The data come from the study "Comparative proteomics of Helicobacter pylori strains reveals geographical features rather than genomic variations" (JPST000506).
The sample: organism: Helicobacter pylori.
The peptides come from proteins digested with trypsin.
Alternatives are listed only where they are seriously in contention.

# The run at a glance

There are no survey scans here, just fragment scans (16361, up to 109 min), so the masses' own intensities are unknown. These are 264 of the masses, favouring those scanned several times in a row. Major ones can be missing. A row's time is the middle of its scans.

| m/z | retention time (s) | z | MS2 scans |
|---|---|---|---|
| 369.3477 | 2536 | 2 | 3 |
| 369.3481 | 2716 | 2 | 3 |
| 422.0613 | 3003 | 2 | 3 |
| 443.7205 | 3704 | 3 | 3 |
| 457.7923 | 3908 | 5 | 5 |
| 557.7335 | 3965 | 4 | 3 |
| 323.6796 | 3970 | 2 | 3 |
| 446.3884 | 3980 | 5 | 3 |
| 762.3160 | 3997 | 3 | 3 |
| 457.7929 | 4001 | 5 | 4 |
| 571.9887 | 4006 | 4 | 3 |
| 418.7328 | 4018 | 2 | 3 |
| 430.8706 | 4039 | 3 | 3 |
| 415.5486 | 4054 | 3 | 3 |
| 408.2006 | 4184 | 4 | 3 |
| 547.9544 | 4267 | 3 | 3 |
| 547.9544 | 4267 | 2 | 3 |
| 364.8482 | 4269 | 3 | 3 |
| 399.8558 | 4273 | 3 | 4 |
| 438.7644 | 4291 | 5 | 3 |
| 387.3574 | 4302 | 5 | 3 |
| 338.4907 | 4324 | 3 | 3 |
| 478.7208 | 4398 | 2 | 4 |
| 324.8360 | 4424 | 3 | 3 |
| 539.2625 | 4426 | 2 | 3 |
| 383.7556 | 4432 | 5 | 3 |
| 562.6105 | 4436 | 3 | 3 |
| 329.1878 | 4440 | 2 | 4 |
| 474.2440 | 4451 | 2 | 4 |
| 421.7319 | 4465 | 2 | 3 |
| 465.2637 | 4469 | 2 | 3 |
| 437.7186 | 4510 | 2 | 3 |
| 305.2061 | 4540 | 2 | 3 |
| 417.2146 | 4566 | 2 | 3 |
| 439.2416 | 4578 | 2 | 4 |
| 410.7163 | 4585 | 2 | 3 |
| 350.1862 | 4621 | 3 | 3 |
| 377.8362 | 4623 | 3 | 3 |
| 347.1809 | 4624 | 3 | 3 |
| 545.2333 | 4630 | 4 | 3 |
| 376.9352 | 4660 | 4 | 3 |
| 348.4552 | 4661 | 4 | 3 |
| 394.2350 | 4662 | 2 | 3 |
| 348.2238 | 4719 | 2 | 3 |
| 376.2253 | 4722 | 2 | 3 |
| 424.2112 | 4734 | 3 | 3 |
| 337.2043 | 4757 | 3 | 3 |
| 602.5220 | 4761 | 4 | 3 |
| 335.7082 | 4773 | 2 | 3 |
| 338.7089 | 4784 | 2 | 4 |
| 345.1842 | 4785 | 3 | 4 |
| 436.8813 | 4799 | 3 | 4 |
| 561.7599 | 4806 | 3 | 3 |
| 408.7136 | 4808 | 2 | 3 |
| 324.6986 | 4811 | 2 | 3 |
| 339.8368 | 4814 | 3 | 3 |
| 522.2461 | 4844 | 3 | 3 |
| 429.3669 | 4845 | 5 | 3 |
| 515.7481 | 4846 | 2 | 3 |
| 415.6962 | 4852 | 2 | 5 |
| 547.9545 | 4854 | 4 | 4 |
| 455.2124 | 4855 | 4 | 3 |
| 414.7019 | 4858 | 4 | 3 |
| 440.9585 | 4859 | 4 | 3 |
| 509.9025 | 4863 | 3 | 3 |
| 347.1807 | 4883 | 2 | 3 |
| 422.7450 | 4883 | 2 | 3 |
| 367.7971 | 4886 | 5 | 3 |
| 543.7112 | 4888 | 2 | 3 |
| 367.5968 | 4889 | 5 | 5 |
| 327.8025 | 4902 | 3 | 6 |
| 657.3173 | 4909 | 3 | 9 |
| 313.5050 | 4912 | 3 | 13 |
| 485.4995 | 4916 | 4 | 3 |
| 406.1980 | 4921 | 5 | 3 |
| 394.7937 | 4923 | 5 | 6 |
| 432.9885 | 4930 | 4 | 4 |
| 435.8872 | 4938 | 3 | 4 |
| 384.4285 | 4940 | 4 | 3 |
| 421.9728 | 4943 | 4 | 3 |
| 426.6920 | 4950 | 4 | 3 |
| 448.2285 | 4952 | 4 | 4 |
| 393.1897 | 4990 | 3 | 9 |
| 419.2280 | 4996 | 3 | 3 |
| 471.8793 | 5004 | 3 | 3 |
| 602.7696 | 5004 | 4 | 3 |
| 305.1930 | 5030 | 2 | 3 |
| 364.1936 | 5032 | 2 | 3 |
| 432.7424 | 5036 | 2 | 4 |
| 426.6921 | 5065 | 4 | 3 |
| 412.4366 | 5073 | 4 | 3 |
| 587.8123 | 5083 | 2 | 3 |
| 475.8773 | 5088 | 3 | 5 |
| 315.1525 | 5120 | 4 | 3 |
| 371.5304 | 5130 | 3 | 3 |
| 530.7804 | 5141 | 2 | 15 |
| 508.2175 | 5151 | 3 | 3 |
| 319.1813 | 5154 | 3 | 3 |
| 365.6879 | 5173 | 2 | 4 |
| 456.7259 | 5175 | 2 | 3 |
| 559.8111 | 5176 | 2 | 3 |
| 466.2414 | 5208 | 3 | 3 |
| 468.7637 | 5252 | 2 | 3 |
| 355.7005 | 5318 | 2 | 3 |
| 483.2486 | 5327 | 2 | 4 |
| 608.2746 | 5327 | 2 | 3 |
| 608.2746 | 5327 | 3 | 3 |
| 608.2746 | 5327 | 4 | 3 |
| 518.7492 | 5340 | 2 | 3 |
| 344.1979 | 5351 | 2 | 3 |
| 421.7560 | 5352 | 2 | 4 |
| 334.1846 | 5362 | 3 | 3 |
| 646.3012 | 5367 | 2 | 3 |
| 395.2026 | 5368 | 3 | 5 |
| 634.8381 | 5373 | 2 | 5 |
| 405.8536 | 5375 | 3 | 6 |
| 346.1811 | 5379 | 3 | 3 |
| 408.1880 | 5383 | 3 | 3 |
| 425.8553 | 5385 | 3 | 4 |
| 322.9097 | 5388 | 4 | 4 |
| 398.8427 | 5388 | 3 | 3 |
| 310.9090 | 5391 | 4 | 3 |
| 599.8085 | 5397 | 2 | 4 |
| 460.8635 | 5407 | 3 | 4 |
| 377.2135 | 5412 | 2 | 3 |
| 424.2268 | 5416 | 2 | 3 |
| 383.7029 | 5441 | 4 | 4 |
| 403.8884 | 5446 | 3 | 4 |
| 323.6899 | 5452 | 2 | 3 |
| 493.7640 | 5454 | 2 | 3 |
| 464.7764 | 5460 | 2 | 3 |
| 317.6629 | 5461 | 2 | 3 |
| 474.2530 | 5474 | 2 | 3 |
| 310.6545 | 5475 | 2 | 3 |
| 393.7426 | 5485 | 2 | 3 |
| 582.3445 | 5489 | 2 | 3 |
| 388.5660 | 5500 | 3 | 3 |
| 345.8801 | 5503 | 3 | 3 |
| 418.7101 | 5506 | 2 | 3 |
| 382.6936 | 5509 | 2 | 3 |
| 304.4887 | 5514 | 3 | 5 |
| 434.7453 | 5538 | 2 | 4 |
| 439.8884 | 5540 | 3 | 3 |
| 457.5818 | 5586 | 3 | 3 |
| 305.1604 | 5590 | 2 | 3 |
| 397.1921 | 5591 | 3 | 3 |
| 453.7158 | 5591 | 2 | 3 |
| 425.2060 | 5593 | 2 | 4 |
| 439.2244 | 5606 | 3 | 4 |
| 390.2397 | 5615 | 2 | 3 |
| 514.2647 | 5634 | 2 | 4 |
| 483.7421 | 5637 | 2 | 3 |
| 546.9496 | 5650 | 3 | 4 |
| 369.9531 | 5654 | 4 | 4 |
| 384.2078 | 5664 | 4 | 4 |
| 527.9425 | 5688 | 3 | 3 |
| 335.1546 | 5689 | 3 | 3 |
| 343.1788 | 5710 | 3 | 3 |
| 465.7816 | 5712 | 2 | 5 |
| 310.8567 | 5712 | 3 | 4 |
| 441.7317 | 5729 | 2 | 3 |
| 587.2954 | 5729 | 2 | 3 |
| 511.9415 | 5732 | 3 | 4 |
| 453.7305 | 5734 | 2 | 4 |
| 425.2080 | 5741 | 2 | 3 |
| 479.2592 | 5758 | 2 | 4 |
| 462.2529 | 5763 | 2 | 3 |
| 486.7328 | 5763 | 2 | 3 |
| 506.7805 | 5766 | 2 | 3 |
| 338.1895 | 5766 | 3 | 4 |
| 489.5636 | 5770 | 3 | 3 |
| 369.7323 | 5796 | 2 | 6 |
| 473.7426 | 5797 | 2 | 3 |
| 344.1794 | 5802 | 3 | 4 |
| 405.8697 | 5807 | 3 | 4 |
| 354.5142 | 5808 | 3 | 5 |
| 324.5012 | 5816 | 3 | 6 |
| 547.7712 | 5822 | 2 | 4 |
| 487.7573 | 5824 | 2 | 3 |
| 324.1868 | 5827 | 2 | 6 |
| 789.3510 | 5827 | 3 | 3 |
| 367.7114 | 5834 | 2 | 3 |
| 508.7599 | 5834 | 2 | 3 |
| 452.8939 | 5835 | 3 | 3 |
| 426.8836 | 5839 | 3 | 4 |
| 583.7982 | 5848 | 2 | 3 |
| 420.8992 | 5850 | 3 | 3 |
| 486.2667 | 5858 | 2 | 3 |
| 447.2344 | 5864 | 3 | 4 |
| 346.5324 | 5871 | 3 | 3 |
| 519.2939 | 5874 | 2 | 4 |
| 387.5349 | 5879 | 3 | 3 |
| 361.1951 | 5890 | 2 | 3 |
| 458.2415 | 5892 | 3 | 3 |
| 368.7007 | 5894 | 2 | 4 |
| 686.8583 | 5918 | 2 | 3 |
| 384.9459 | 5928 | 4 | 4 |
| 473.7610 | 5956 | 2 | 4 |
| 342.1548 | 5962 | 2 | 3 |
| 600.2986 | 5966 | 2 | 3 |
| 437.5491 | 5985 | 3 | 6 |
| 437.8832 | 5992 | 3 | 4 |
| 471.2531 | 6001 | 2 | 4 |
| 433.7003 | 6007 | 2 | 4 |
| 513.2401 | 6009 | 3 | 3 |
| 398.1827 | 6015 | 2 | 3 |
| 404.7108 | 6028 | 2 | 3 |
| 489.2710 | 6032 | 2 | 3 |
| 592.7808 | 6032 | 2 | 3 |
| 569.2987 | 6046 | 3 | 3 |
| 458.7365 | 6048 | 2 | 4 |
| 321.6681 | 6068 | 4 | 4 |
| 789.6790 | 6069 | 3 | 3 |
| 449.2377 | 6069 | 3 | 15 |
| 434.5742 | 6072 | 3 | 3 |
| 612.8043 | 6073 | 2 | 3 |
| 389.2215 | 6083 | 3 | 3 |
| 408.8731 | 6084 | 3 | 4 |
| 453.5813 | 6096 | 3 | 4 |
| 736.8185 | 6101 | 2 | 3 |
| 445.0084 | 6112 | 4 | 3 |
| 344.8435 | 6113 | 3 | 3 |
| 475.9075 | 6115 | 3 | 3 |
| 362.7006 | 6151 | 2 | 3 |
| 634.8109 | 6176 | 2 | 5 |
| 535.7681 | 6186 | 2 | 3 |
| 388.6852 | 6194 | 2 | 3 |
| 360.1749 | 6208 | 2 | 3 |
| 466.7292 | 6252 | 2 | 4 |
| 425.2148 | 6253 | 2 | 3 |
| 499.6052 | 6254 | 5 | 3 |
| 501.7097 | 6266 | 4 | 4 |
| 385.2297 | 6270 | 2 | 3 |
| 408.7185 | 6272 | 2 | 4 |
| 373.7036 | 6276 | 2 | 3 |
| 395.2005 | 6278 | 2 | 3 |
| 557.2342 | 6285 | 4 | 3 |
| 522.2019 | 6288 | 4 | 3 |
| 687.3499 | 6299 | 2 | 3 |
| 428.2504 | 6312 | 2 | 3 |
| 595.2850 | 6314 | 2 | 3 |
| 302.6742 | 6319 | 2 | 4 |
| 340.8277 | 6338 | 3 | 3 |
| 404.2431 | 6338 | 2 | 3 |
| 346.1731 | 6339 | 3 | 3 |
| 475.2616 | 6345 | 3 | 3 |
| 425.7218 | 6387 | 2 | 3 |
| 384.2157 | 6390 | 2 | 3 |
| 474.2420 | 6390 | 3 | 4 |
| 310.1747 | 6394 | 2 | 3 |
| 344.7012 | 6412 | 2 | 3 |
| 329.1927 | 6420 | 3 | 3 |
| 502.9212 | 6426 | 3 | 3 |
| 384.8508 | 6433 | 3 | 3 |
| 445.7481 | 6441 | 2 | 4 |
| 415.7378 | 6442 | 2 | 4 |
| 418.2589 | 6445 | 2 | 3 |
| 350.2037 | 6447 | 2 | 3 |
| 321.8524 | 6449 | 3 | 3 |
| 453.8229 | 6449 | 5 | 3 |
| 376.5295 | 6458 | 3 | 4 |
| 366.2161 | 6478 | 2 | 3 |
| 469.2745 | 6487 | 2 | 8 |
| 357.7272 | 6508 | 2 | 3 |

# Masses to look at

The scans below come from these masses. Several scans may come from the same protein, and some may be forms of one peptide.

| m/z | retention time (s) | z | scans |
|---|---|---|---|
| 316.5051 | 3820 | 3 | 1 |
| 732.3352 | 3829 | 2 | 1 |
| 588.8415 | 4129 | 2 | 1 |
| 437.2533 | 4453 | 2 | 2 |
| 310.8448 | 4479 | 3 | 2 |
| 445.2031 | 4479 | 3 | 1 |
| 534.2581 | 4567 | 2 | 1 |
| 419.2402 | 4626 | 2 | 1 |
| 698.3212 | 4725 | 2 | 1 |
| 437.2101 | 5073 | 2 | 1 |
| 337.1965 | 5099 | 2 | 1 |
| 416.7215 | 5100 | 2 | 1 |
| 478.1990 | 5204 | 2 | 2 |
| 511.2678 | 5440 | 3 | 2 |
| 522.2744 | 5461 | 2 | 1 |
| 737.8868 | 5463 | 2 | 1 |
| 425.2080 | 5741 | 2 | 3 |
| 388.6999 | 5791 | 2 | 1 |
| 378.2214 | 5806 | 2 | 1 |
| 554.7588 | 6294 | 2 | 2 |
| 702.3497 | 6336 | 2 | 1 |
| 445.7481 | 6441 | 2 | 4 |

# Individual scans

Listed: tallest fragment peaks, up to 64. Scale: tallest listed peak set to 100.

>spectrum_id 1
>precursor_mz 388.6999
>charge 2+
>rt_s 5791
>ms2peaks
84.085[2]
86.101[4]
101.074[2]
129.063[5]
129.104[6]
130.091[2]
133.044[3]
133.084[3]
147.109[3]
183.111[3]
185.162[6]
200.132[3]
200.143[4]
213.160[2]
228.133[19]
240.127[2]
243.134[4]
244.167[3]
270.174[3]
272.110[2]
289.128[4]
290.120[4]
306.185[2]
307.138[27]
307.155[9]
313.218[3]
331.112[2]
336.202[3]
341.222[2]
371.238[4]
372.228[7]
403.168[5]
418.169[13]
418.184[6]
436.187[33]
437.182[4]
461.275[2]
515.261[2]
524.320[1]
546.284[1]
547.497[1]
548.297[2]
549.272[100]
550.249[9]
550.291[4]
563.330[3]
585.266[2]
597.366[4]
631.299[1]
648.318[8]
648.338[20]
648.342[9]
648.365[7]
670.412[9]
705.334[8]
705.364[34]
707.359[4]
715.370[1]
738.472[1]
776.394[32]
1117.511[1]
Call: AGVLEC[+57.0215]K
Confidence: confident
Source protein: Type III pantothenate kinase (coaX, A0ABD7CDD8)
Peak identities: y1-H2O+ at 129.10, immonium C(cam) at 133.04, a3+ at 200.14, internal VL at 213.16, b3+ at 228.13, internal LE at 243.13, y2-NH3+ at 290.12, y2+ at 307.14, b4+ at 341.22, internal LEC[+57.0215] at 403.17, y3-H2O+ at 418.17, y3+ at 436.19, y4+ at 549.27, y5+ at 648.34, y6+ at 705.36, precursor+ at 776.39

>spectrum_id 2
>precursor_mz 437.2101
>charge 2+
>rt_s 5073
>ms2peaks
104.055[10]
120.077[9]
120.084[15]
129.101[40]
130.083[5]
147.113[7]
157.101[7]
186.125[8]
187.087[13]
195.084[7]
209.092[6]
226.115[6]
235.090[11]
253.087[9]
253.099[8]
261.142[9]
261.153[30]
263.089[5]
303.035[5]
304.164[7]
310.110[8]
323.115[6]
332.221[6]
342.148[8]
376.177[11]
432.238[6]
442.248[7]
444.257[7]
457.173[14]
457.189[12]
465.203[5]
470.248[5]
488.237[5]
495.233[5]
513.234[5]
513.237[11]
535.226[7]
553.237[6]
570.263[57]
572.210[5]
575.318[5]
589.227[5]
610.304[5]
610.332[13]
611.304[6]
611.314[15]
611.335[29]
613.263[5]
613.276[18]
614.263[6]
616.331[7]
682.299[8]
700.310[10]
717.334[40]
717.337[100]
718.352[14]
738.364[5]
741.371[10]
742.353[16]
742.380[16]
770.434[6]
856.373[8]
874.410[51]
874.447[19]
Call: GVFGHDNK
Confidence: confident
Source protein: Putative methylthiotransferase HP_0285 (HP_0285, P56130) (or a close relative)
Peak identities: a2+ at 129.10, y1+ at 147.11, y2+ at 261.15, b3+ at 304.16, y3+ at 376.18, y4-H2O+ at 495.23, y4+ at 513.24, y5-NH3+ at 553.24, y5+ at 570.26, b6+ at 613.28, y6-NH3+ at 700.31, y6+ at 717.33

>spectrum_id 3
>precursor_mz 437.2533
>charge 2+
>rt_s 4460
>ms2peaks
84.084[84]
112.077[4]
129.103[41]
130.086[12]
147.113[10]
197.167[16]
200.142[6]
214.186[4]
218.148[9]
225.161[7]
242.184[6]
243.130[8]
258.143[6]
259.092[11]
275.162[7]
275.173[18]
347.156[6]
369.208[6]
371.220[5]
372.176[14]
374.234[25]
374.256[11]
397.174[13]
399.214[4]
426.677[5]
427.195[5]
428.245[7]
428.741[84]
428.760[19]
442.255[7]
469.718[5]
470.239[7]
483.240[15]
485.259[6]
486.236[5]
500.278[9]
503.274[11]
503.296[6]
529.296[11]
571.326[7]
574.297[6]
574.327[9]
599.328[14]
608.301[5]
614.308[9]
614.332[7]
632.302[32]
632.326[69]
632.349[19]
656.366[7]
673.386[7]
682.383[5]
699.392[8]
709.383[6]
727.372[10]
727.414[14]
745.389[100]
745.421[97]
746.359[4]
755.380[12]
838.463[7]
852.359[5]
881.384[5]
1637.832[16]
Call: KLEEVGAK
Confidence: confident
Source protein: Large ribosomal subunit protein bL12 (rplL, P55834)
Peak identities: y1-H2O+ at 129.10, y1-NH3+ at 130.09, y1+ at 147.11, y2+ at 218.15, b2-NH3+ at 225.16, b2+ at 242.18, y3-NH3+ at 258.14, internal EE at 259.09, y3+ at 275.17, internal LEE at 372.18, y4+ at 374.23, precursor-H2O++ at 428.25, precursor-NH3++ at 428.74, b4-NH3+ at 483.24, b4+ at 500.28, y5+ at 503.27, b5+ at 599.33, y6-H2O+ at 614.31, y6+ at 632.33, b6+ at 656.37, b7-H2O+ at 709.38, y7+ at 745.42

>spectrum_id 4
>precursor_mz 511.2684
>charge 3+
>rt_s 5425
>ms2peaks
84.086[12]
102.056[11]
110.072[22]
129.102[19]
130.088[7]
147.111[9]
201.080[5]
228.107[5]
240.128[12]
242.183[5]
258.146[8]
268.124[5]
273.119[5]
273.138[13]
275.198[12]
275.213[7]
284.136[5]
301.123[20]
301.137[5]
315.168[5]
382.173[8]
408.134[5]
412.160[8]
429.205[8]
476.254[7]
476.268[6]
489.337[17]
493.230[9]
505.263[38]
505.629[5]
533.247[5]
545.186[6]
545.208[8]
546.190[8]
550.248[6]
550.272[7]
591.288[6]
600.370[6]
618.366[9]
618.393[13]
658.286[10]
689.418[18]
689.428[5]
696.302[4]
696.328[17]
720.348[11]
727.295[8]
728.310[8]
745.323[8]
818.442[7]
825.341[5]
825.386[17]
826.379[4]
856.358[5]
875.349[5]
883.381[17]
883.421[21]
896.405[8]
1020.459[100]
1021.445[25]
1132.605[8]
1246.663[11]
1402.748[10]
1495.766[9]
Call: EGVNK[+57.0215]EEAETIKK
Confidence: unlikely
Other contenders: EGVNKE[+57.0215]EAETIKK (unlikely)
Too few site-determining ions to place the modification firmly.
Source protein: Large ribosomal subunit protein bL12 (rplL, P55834), if the peptide is right
Peak identities under the best match: a1+ at 102.06, y1-H2O+ at 129.10, y1-NH3+ at 130.09, y1+ at 147.11, a3+ at 258.15, b3-H2O+ at 268.12, y2+ at 275.21, b4-H2O+ at 382.17, internal NK[+57.0215]E at 429.21, y4+ at 489.34, precursor-H2O+++ at 505.26, y5-H2O+ at 600.37, y5+ at 618.39, y6+ at 689.42, b6-H2O+ at 696.33, b7-H2O+ at 825.39, b8-H2O+ at 896.41, y9+ at 1132.61, y10+ at 1246.66, y12+ at 1402.75

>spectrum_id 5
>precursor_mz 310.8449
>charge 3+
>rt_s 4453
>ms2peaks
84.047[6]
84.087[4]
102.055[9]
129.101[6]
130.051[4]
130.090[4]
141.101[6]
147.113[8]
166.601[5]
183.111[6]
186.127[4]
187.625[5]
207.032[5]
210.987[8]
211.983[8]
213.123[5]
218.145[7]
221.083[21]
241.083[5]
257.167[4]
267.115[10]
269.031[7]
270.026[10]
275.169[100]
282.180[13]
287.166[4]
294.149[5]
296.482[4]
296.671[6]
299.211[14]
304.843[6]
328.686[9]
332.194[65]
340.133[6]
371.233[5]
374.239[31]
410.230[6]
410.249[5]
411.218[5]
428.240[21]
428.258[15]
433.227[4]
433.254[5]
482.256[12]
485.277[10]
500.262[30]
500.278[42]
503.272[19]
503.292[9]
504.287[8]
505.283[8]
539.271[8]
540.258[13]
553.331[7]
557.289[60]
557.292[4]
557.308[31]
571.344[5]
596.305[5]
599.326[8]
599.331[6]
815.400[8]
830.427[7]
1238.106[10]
Compared with scan 3, this peptide measures about 57.02 Da heavier. Recurring here: scan 3's y1+, y3+ and y4+. Shifted by that mass: scan 3's b2+ to 299.21, b4+ to 557.29.
Call: [+57.0215]-KLEEVGAK
Confidence: likely
Other contenders: K[+57.0215]LEEVGAK (unlikely)
Too few site-determining ions to place the modification firmly.
Source protein: Large ribosomal subunit protein bL12 (rplL, P55834)
Peak identities under the best match: immonium E at 102.06, b2-H2O++ at 141.10, y1+ at 147.11, b1+ at 186.13, y4++ at 187.63, y3+ at 275.17, b2-NH3+ at 282.18, b2+ at 299.21, precursor-H2O+++ at 304.84, b5++ at 328.69, y4+ at 374.24, b3-H2O+ at 410.25, b3-NH3+ at 411.22, b3+ at 428.26, y5-H2O+ at 485.28, y5+ at 503.29, b4-NH3+ at 540.26, b4+ at 557.29

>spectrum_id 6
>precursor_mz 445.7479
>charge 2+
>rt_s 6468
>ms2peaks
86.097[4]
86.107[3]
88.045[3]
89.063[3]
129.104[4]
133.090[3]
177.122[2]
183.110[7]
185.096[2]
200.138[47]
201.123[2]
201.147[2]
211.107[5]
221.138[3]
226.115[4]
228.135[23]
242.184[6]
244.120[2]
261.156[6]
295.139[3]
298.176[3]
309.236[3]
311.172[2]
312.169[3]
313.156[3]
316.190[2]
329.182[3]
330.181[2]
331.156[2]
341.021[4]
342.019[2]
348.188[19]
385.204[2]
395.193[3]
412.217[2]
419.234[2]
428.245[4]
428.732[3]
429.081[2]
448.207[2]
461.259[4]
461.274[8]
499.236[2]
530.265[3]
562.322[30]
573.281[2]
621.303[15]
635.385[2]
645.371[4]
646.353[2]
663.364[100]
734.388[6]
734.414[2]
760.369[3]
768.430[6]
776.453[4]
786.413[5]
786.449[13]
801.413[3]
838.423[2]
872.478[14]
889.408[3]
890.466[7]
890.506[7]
Call: NLTTISNK
Confidence: confident
Source protein: UDP-N-acetylglucosamine--N-acetylmuramyl-(pentapeptide) pyrophosphoryl-undecaprenol N-acetylglucosamine transferase (murG, A0A4Y4WSV9)
Peak identities: immonium L/I at 86.10, y1-H2O+ at 129.10, a2+ at 200.14, internal IS at 201.12, b2-NH3+ at 211.11, b2+ at 228.14, y2+ at 261.16, b3-H2O+ at 311.17, b3+ at 329.18, y3-H2O+ at 330.18, y3+ at 348.19, b4-H2O+ at 412.22, y4+ at 461.27, y5+ at 562.32, y6+ at 663.36, y7+ at 776.45

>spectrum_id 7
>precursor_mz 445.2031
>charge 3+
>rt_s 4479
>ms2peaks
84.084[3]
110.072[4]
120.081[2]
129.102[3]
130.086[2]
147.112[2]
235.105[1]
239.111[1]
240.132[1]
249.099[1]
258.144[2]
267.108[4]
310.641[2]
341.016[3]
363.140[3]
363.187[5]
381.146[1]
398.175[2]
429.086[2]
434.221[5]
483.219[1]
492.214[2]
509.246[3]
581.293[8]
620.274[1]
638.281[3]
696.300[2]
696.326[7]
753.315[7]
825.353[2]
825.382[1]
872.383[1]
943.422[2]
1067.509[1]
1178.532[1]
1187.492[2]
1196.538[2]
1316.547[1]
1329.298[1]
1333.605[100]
Call: HENKEDFASEK
Confidence: confident
Source protein: 3'-5' exonuclease (HGK51_03360, A0ABD7CCB3)
Peak identities: immonium H at 110.07, immonium F at 120.08, y1-H2O+ at 129.10, y1-NH3+ at 130.09, y1+ at 147.11, a2+ at 239.11, b2-H2O+ at 249.10, y2-H2O+ at 258.14, b2+ at 267.11, b5-H2O++ at 310.64, b3-H2O+ at 363.14, y3+ at 363.19, b3+ at 381.15, y4+ at 434.22, b4-NH3+ at 492.21, b4+ at 509.25, y5+ at 581.29, b5-H2O+ at 620.27, b5+ at 638.28, y6+ at 696.33, b6+ at 753.32, y7+ at 825.35, y9+ at 1067.51, y10-H2O+ at 1178.53, b10+ at 1187.49, y10+ at 1196.54, precursor+ at 1333.61

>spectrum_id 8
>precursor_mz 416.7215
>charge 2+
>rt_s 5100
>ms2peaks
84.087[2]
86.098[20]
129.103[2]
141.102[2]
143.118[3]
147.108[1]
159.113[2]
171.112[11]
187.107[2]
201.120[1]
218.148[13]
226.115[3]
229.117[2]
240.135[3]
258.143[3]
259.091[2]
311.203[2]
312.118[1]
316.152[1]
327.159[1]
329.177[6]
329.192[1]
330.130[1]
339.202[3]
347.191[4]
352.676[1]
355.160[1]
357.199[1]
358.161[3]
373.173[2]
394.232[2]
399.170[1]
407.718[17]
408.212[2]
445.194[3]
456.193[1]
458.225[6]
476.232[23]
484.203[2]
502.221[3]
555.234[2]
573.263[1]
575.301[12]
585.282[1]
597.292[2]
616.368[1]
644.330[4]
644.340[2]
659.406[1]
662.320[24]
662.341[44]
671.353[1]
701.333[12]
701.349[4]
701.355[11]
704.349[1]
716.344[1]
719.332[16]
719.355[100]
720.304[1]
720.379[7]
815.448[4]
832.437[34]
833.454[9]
Call: LGSVEEAK
Confidence: confident
Source protein: Cytochrome-c oxidase, cbb3-type subunit II (ccoO, A0A496JFL0)
Peak identities: immonium L/I at 86.10, y1-H2O+ at 129.10, a2+ at 143.12, internal SV-CO at 159.11, b2+ at 171.11, internal SV at 187.11, y2-NH3+ at 201.12, y2+ at 218.15, internal VE at 229.12, b3-H2O+ at 240.14, b3+ at 258.14, internal EE at 259.09, internal EEA-H2O at 312.12, y3-H2O+ at 329.18, internal EEA at 330.13, b4-H2O+ at 339.20, y3+ at 347.19, internal VEE at 358.16, internal GSVE at 373.17, precursor-H2O++ at 407.72, precursor-NH3++ at 408.21, internal SVEE at 445.19, y4-H2O+ at 458.23, y4+ at 476.23, y5+ at 575.30, b6-H2O+ at 597.29, y6-H2O+ at 644.33, y6+ at 662.34, y7-H2O+ at 701.35, y7+ at 719.36, precursor+ at 832.44

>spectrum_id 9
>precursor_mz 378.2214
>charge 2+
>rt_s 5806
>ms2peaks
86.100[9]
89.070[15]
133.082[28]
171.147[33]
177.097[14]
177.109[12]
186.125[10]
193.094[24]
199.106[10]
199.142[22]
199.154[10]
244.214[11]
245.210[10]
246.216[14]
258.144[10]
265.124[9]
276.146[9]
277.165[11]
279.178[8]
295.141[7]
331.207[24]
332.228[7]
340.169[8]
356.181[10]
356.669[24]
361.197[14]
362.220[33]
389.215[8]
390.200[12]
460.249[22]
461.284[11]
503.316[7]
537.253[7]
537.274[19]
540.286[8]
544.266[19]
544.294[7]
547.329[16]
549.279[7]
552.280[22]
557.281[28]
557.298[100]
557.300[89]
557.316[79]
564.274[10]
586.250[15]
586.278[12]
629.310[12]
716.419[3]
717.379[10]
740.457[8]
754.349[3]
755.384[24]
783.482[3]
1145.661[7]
Call: VVPEGVR
Confidence: possible
Source protein: Complement C3 (C3, Q2UVX4, Bos taurus), a common contaminant, if the peptide is right
Peak identities: a2+ at 171.15, b2+ at 199.14, y3+ at 331.21, y4+ at 460.25, y5-NH3+ at 540.29, y5+ at 557.30

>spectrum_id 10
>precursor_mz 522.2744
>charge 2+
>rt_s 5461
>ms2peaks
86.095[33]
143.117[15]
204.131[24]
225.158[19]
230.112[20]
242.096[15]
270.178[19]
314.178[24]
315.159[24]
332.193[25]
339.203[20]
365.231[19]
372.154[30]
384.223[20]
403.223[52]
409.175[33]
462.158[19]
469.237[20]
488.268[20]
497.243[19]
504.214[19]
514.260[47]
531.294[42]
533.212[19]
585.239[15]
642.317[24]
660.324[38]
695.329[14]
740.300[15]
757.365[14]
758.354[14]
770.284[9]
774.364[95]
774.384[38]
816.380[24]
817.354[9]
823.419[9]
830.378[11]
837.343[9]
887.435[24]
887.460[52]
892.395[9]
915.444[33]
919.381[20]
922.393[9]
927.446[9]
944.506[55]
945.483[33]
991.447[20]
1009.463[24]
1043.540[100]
Call: unassigned

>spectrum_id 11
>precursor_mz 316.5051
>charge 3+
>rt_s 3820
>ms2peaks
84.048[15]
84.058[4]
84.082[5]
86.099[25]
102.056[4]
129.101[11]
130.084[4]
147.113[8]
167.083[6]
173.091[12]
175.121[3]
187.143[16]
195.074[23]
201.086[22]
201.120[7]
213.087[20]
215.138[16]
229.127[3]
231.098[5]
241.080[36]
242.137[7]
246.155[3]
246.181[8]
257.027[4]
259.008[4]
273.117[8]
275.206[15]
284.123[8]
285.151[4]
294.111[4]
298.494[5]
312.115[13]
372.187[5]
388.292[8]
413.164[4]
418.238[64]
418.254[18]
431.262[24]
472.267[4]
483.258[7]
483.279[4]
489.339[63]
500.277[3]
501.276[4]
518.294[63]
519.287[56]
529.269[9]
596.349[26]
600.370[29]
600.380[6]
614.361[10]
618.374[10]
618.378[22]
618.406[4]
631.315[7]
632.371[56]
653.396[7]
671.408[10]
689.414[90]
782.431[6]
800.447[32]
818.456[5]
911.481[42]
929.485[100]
Call: EEAETIKK
Confidence: confident
Source protein: Large ribosomal subunit protein bL12 (rplL, P55834)
Peak identities: a1+ at 102.06, y1-H2O+ at 129.10, y1-NH3+ at 130.08, y1+ at 147.11, a2+ at 231.10, b2-H2O+ at 241.08, y2+ at 275.21, b3-H2O+ at 312.12, y3+ at 388.29, y4+ at 489.34, y5-H2O+ at 600.37, y5+ at 618.38, y6-H2O+ at 671.41, y6+ at 689.41, y7-H2O+ at 800.45, y7+ at 818.46

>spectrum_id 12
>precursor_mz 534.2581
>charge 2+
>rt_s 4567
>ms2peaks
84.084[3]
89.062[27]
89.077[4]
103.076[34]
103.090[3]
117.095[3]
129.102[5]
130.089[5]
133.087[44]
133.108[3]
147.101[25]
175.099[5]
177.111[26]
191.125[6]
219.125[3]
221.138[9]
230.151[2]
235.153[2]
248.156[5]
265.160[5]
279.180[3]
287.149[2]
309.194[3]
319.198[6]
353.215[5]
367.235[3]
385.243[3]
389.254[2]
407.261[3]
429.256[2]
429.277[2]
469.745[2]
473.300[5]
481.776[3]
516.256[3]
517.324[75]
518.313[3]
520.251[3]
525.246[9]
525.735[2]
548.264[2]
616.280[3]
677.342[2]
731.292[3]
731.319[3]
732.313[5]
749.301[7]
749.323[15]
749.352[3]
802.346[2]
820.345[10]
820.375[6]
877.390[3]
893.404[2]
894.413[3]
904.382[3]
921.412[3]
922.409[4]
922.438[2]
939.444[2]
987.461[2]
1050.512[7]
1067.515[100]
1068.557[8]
Call: ESFRNDATK
Confidence: probable
Source protein: Trigger factor (tig, P56420)
Peak identities: y1-H2O+ at 129.10, y1-NH3+ at 130.09, y2-H2O+ at 230.15, y2+ at 248.16, y3+ at 319.20, y8++ at 469.75, b4+ at 520.25, precursor-H2O++ at 525.25, y5+ at 548.26, b5-H2O+ at 616.28, b6-H2O+ at 731.32, b6+ at 749.32, b7-H2O+ at 802.35, b7+ at 820.35, b8-NH3+ at 904.38, b8+ at 921.41, precursor+ at 1067.52

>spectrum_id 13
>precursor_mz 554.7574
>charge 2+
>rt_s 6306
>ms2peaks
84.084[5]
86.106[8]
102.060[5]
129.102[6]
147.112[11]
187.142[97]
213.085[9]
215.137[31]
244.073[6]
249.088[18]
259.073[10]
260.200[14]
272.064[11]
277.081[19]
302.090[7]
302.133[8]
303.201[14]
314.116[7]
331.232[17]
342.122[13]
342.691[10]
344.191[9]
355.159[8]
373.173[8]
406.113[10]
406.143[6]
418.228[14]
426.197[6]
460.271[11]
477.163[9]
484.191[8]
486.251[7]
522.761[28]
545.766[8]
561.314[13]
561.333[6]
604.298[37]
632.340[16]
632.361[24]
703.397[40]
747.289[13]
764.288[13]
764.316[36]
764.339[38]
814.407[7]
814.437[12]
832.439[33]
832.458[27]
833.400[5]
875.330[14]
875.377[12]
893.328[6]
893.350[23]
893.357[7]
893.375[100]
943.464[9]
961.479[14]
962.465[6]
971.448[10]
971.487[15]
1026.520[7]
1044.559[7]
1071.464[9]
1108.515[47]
Call: M[+15.9949]EEAATEAIK
Confidence: confident
Source protein: Phosphate acyltransferase (plsX, O24993)
Peak identities: y1-H2O+ at 129.10, y1+ at 147.11, b2-CH4SO+ at 213.09, a2+ at 249.09, b2-H2O+ at 259.07, y2+ at 260.20, b2+ at 277.08, internal ATE at 302.13, y3+ at 331.23, internal EAAT at 373.17, y4+ at 460.27, b4+ at 477.16, precursor-CH4SO++ at 522.76, y6+ at 632.36, y7+ at 703.40, y8-H2O+ at 814.44, y8+ at 832.44, y9-H2O+ at 943.46, y9+ at 961.48, precursor+ at 1108.52

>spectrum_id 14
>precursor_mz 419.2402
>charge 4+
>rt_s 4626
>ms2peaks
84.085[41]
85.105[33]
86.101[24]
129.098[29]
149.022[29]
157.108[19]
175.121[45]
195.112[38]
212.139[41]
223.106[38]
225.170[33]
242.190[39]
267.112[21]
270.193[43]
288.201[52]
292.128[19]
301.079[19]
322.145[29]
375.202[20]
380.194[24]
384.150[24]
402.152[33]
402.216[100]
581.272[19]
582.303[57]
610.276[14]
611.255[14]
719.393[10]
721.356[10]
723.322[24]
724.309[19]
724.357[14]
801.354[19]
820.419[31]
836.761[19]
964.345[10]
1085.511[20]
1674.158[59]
Call: unknown

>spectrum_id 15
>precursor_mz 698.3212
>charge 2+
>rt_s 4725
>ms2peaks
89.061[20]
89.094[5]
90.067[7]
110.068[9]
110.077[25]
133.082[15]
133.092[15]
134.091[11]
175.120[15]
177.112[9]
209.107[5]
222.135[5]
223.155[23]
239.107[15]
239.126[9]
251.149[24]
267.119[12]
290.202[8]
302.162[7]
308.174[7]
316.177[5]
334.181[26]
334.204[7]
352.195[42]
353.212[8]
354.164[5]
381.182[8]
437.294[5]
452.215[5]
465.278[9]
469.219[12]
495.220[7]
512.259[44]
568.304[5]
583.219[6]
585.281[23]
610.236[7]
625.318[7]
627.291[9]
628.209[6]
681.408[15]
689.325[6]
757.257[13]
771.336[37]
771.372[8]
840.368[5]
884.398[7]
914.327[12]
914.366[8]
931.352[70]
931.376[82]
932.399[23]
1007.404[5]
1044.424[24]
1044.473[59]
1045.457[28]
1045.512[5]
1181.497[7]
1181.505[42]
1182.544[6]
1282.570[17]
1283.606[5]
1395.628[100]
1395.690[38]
Call: ITHIC[+57.0215]GSDAHER
Confidence: confident
Source protein: UDP-N-acetylglucosamine--N-acetylmuramyl-(pentapeptide) pyrophosphoryl-undecaprenol N-acetylglucosamine transferase (murG, A0A4Y4WSV9) (or a close relative)
Peak identities: y1+ at 175.12, b3-H2O+ at 334.18, b3+ at 352.20, b4+ at 465.28, b9-H2O++ at 469.22, y4+ at 512.26, b5+ at 625.32, y5+ at 627.29, precursor-H2O++ at 689.33, y7+ at 771.34, b8+ at 884.40, y8-NH3+ at 914.33, y8+ at 931.38, y9+ at 1044.47, y10+ at 1181.51, y11+ at 1282.57

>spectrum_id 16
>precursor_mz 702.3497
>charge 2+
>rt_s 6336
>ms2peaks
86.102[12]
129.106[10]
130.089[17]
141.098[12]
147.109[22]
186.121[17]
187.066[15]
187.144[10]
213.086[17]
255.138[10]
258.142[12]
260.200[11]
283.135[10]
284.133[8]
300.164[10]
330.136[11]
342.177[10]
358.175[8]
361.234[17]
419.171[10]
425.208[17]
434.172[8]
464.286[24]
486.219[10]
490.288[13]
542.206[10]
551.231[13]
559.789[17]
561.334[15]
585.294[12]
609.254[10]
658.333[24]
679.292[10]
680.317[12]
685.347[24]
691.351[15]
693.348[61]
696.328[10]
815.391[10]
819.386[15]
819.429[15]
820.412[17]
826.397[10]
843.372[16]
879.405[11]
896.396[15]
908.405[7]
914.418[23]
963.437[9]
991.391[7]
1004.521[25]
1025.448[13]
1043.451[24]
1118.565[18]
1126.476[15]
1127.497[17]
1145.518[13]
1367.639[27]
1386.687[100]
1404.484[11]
Call: EGVNK[+57.0215]EEAETIK
Confidence: possible
Other contenders: EGVNKE[+57.0215]EAETIK (unlikely)
Too few site-determining ions to place the modification firmly.
Source protein: Large ribosomal subunit protein bL12 (rplL, P55834), if the peptide is right
Peak identities under the best match: a3+ at 258.14, y2+ at 260.20, y4+ at 490.29, y9++ at 559.79, y5+ at 561.33, b5+ at 585.29, precursor-H2O++ at 693.35, b6-H2O+ at 696.33, a7+ at 815.39, b7+ at 843.37, b8-H2O+ at 896.40, b8+ at 914.42, y8+ at 1004.52, b9-H2O+ at 1025.45, b9+ at 1043.45, y9+ at 1118.57, b10-NH3+ at 1127.50

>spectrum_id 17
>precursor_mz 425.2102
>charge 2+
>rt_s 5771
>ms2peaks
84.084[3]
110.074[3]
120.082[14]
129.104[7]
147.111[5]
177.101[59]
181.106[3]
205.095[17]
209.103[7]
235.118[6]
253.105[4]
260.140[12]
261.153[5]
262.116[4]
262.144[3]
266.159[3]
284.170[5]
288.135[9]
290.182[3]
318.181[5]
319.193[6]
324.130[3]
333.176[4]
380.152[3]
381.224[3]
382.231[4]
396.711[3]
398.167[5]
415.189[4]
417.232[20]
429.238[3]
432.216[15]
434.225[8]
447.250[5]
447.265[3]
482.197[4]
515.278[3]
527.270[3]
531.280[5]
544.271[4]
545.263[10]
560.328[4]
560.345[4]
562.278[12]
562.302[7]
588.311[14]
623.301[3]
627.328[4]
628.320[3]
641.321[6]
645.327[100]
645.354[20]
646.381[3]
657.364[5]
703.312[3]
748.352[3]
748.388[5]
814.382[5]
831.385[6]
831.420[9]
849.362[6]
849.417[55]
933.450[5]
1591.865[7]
Call: GFGGVNGNK
Confidence: confident
Source protein: a variant or close relative of Serine/threonine-protein kinase CtkA (ctkA, Q9ZKJ5)
Peak identities: immonium F at 120.08, y1+ at 147.11, a2+ at 177.10, b2+ at 205.10, y2+ at 261.15, b3+ at 262.12, y3+ at 318.18, y4-NH3+ at 415.19, y4+ at 432.22, y5+ at 531.28, y6+ at 588.31, y7+ at 645.33, b8+ at 703.31, precursor+ at 849.42

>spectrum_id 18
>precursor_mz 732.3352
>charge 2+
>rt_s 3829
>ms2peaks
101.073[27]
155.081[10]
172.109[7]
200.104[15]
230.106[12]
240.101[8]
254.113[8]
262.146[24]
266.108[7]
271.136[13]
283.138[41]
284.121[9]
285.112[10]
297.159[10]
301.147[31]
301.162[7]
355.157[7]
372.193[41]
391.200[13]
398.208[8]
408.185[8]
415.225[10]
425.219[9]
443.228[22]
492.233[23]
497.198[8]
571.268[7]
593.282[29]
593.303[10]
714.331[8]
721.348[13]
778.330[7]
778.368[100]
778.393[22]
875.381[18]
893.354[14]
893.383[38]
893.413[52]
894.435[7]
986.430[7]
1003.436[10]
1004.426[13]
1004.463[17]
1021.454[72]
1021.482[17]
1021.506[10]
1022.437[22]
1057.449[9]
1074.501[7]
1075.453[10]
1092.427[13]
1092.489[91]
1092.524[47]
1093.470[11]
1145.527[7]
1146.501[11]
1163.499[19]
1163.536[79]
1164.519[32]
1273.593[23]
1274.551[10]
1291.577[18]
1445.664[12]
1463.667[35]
Call: ATQAAQDGQTTESR
Confidence: confident
Source protein: Flagellin A (flaA, P0A0S1)
Peak identities: b2-H2O+ at 155.08, internal QA-CO at 172.11, internal QA at 200.10, y2+ at 262.15, b3-H2O+ at 283.14, b3-NH3+ at 284.12, b3+ at 301.15, b4-NH3+ at 355.16, b4+ at 372.19, y3+ at 391.20, b5-H2O+ at 425.22, b5+ at 443.23, y4+ at 492.23, y5+ at 593.28, y6+ at 721.35, y7+ at 778.37, y8-H2O+ at 875.38, y8+ at 893.38, y9-H2O+ at 1003.44, y9-NH3+ at 1004.43, y9+ at 1021.45, y10-H2O+ at 1074.50, y10-NH3+ at 1075.45, y10+ at 1092.49, y11-H2O+ at 1145.53, y11-NH3+ at 1146.50, y11+ at 1163.54, y12-H2O+ at 1273.59, y12-NH3+ at 1274.55, y12+ at 1291.58, precursor+ at 1463.67

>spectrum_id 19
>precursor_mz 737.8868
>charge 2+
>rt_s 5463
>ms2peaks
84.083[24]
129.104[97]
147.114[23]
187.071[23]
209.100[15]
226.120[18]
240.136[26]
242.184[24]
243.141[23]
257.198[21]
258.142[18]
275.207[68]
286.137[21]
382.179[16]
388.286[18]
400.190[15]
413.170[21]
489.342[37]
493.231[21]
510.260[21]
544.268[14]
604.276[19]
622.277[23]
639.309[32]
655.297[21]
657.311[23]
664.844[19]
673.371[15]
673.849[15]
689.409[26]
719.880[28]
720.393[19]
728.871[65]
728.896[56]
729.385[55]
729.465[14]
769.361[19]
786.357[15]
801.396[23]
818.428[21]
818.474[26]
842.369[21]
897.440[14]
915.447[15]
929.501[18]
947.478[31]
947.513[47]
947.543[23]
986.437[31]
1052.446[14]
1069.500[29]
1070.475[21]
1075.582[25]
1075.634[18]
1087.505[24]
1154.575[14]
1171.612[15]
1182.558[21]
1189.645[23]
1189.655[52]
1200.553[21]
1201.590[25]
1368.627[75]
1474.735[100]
Compared with scan 11, this peptide measures about 527.27 Da heavier. The peaks in common include that scan's y1+, y2+, y3+, y4+, y6+ and y7+.
Call: EGVNKEEAETIKK
Confidence: confident
Source protein: Large ribosomal subunit protein bL12 (rplL, P55834)
Peak identities: y1-H2O+ at 129.10, y1+ at 147.11, b2+ at 187.07, internal IK at 242.18, y2-H2O+ at 257.20, a3+ at 258.14, y2+ at 275.21, b3+ at 286.14, b4-H2O+ at 382.18, y3+ at 388.29, b4+ at 400.19, y4+ at 489.34, b5-H2O+ at 510.26, b6-H2O+ at 639.31, b6+ at 657.31, b12++ at 664.84, y12++ at 673.37, y6+ at 689.41, precursor-H2O++ at 728.90, precursor-NH3++ at 729.39, b7+ at 786.36, y7+ at 818.47, y8-H2O+ at 929.50, y8+ at 947.51, b9+ at 986.44, b10-H2O+ at 1069.50, b10-NH3+ at 1070.48, y9+ at 1075.58, b10+ at 1087.51, y10-H2O+ at 1171.61, b11-H2O+ at 1182.56, y10+ at 1189.65, b11+ at 1200.55

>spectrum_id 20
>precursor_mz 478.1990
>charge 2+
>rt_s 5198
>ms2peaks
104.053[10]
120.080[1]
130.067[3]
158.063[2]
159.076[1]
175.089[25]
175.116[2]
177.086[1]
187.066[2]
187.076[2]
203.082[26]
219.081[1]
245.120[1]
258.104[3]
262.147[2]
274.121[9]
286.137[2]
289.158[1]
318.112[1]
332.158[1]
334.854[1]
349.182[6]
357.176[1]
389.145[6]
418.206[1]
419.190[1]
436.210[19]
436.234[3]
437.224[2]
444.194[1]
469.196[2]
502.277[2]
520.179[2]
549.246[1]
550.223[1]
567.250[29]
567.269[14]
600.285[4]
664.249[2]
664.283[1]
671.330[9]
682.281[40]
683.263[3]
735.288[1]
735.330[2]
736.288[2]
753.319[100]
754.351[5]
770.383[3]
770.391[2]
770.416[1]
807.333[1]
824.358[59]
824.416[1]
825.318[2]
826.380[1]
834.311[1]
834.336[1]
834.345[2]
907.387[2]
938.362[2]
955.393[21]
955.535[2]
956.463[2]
Call: MAADMSSSR
Confidence: confident
Source protein: beta-lactamase (hp1117, A5JGJ1)
Peak identities: immonium M at 104.05, a2+ at 175.09, y1+ at 175.12, b2+ at 203.08, y2-NH3+ at 245.12, internal AAD at 258.10, y2+ at 262.15, b3+ at 274.12, internal ADM at 318.11, y3-NH3+ at 332.16, y3+ at 349.18, b4+ at 389.15, y4-H2O+ at 418.21, y4-NH3+ at 419.19, y4+ at 436.21, precursor-H2O++ at 469.20, b5+ at 520.18, y5-H2O+ at 549.25, y5-NH3+ at 550.22, y5+ at 567.25, y6-H2O+ at 664.28, y6+ at 682.28, y7-H2O+ at 735.29, y7-NH3+ at 736.29, y7+ at 753.32, y8-NH3+ at 807.33, y8+ at 824.36, precursor+ at 955.39

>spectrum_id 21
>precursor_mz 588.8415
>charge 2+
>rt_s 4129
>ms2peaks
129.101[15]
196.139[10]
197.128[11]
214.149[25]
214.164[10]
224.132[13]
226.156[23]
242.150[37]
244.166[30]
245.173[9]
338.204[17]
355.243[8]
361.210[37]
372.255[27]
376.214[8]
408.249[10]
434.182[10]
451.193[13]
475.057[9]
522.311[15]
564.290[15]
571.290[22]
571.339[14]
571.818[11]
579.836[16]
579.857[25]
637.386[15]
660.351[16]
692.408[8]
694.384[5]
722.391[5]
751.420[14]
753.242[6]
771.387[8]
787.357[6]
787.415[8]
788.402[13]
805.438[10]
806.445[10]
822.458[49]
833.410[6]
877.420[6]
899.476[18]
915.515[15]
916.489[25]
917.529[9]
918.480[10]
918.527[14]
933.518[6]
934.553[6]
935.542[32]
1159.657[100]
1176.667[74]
Call: QLIANHQKPK
Confidence: confident
Source protein: a variant or close relative of Potassium channel protein (EGV97_02945, A0A1V3A3V3)
Peak identities: y1-H2O+ at 129.10, y2-H2O+ at 226.16, b2+ at 242.15, y2+ at 244.17, b3-NH3+ at 338.20, y3+ at 372.26, y6++ at 376.21, precursor-H2O++ at 579.84, b6-NH3+ at 660.35, y6+ at 751.42, b7-H2O+ at 787.42, b7-NH3+ at 788.40, b7+ at 805.44, b7+ 13C at 806.45, y7+ at 822.46, b8-H2O+ at 915.52, b8-NH3+ at 916.49, b8+ at 933.52, y8+ at 935.54

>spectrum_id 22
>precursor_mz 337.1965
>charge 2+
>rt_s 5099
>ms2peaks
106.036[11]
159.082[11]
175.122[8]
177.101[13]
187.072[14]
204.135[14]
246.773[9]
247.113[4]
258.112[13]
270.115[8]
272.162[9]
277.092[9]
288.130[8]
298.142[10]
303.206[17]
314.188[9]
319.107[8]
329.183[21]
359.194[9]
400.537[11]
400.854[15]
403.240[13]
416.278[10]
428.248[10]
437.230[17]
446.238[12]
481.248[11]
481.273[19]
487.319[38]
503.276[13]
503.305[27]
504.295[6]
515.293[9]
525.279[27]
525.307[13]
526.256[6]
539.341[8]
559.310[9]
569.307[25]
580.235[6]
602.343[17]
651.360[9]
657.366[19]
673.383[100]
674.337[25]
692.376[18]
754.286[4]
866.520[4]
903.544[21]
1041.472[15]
Call: ADALVGK
Confidence: likely
Source protein: Complement C3 (C3, Q2UVX4, Bos taurus), a common contaminant, if the peptide is right
Peak identities: b2+ at 187.07, y2+ at 204.14, b3+ at 258.11, y3+ at 303.21, y5+ at 487.32, y6+ at 602.34

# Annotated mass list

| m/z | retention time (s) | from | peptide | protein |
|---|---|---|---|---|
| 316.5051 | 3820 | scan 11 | EEAETIKK | rplL |
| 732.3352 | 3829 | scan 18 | ATQAAQDGQTTESR | flaA |
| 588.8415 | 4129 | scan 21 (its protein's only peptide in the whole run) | QLIANHQKPK | a variant or close relative of Potassium channel protein (A0A1V3A3V3) (rests on one peptide) |
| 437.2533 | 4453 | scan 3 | KLEEVGAK | rplL |
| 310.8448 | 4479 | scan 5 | [+57.0215]-KLEEVGAK (site uncertain) | rplL |
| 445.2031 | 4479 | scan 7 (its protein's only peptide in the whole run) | HENKEDFASEK | 3'-5' exonuclease (A0ABD7CCB3) (rests on one peptide) |
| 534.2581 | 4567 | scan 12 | ESFRNDATK | tig |
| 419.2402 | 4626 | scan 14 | no label | - |
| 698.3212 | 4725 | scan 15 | ITHIC[+57.0215]GSDAHER | murG (or a close relative) |
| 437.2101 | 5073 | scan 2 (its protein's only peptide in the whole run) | GVFGHDNK | HP_0285 (or a close relative) (rests on one peptide) |
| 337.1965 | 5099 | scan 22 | ADALVGK (uncertain) | C3 of Bos taurus, a contaminant, if the peptide is right |
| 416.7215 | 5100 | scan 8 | LGSVEEAK | ccoO |
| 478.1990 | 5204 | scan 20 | MAADMSSSR | beta-lactamase (A5JGJ1) |
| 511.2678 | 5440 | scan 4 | EGVNK[+57.0215]EEAETIKK (only a guess) | rplL, if the peptide is right |
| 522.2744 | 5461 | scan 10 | no label | - |
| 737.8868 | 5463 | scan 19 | EGVNKEEAETIKK | rplL |
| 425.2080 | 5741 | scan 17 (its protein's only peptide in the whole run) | GFGGVNGNK | a variant or close relative of ctkA (rests on one peptide) |
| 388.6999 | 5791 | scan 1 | AGVLEC[+57.0215]K | coaX |
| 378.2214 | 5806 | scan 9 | VVPEGVR (uncertain) | C3 of Bos taurus, a contaminant, if the peptide is right |
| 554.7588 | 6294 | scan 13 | M[+15.9949]EEAATEAIK | plsX |
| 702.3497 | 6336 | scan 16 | EGVNK[+57.0215]EEAETIK (only a guess) | rplL, if the peptide is right |
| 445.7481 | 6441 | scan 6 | NLTTISNK | murG |

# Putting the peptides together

- Scans 3, 5, 11 and 19: 3 peptides of Large ribosomal subunit protein bL12 (rplL, P55834). These scans cover residues 101-121 of its 125 residues. Scans 4 and 16 may belong here too.
- Scans 6 and 15: 2 peptides of UDP-N-acetylglucosamine--N-acetylmuramyl-(pentapeptide) pyrophosphoryl-undecaprenol N-acetylglucosamine transferase (murG, A0A4Y4WSV9). These scans cover residues 207-218 and 326-333 of its 353 residues. 1 of the peptides could also come from a close relative.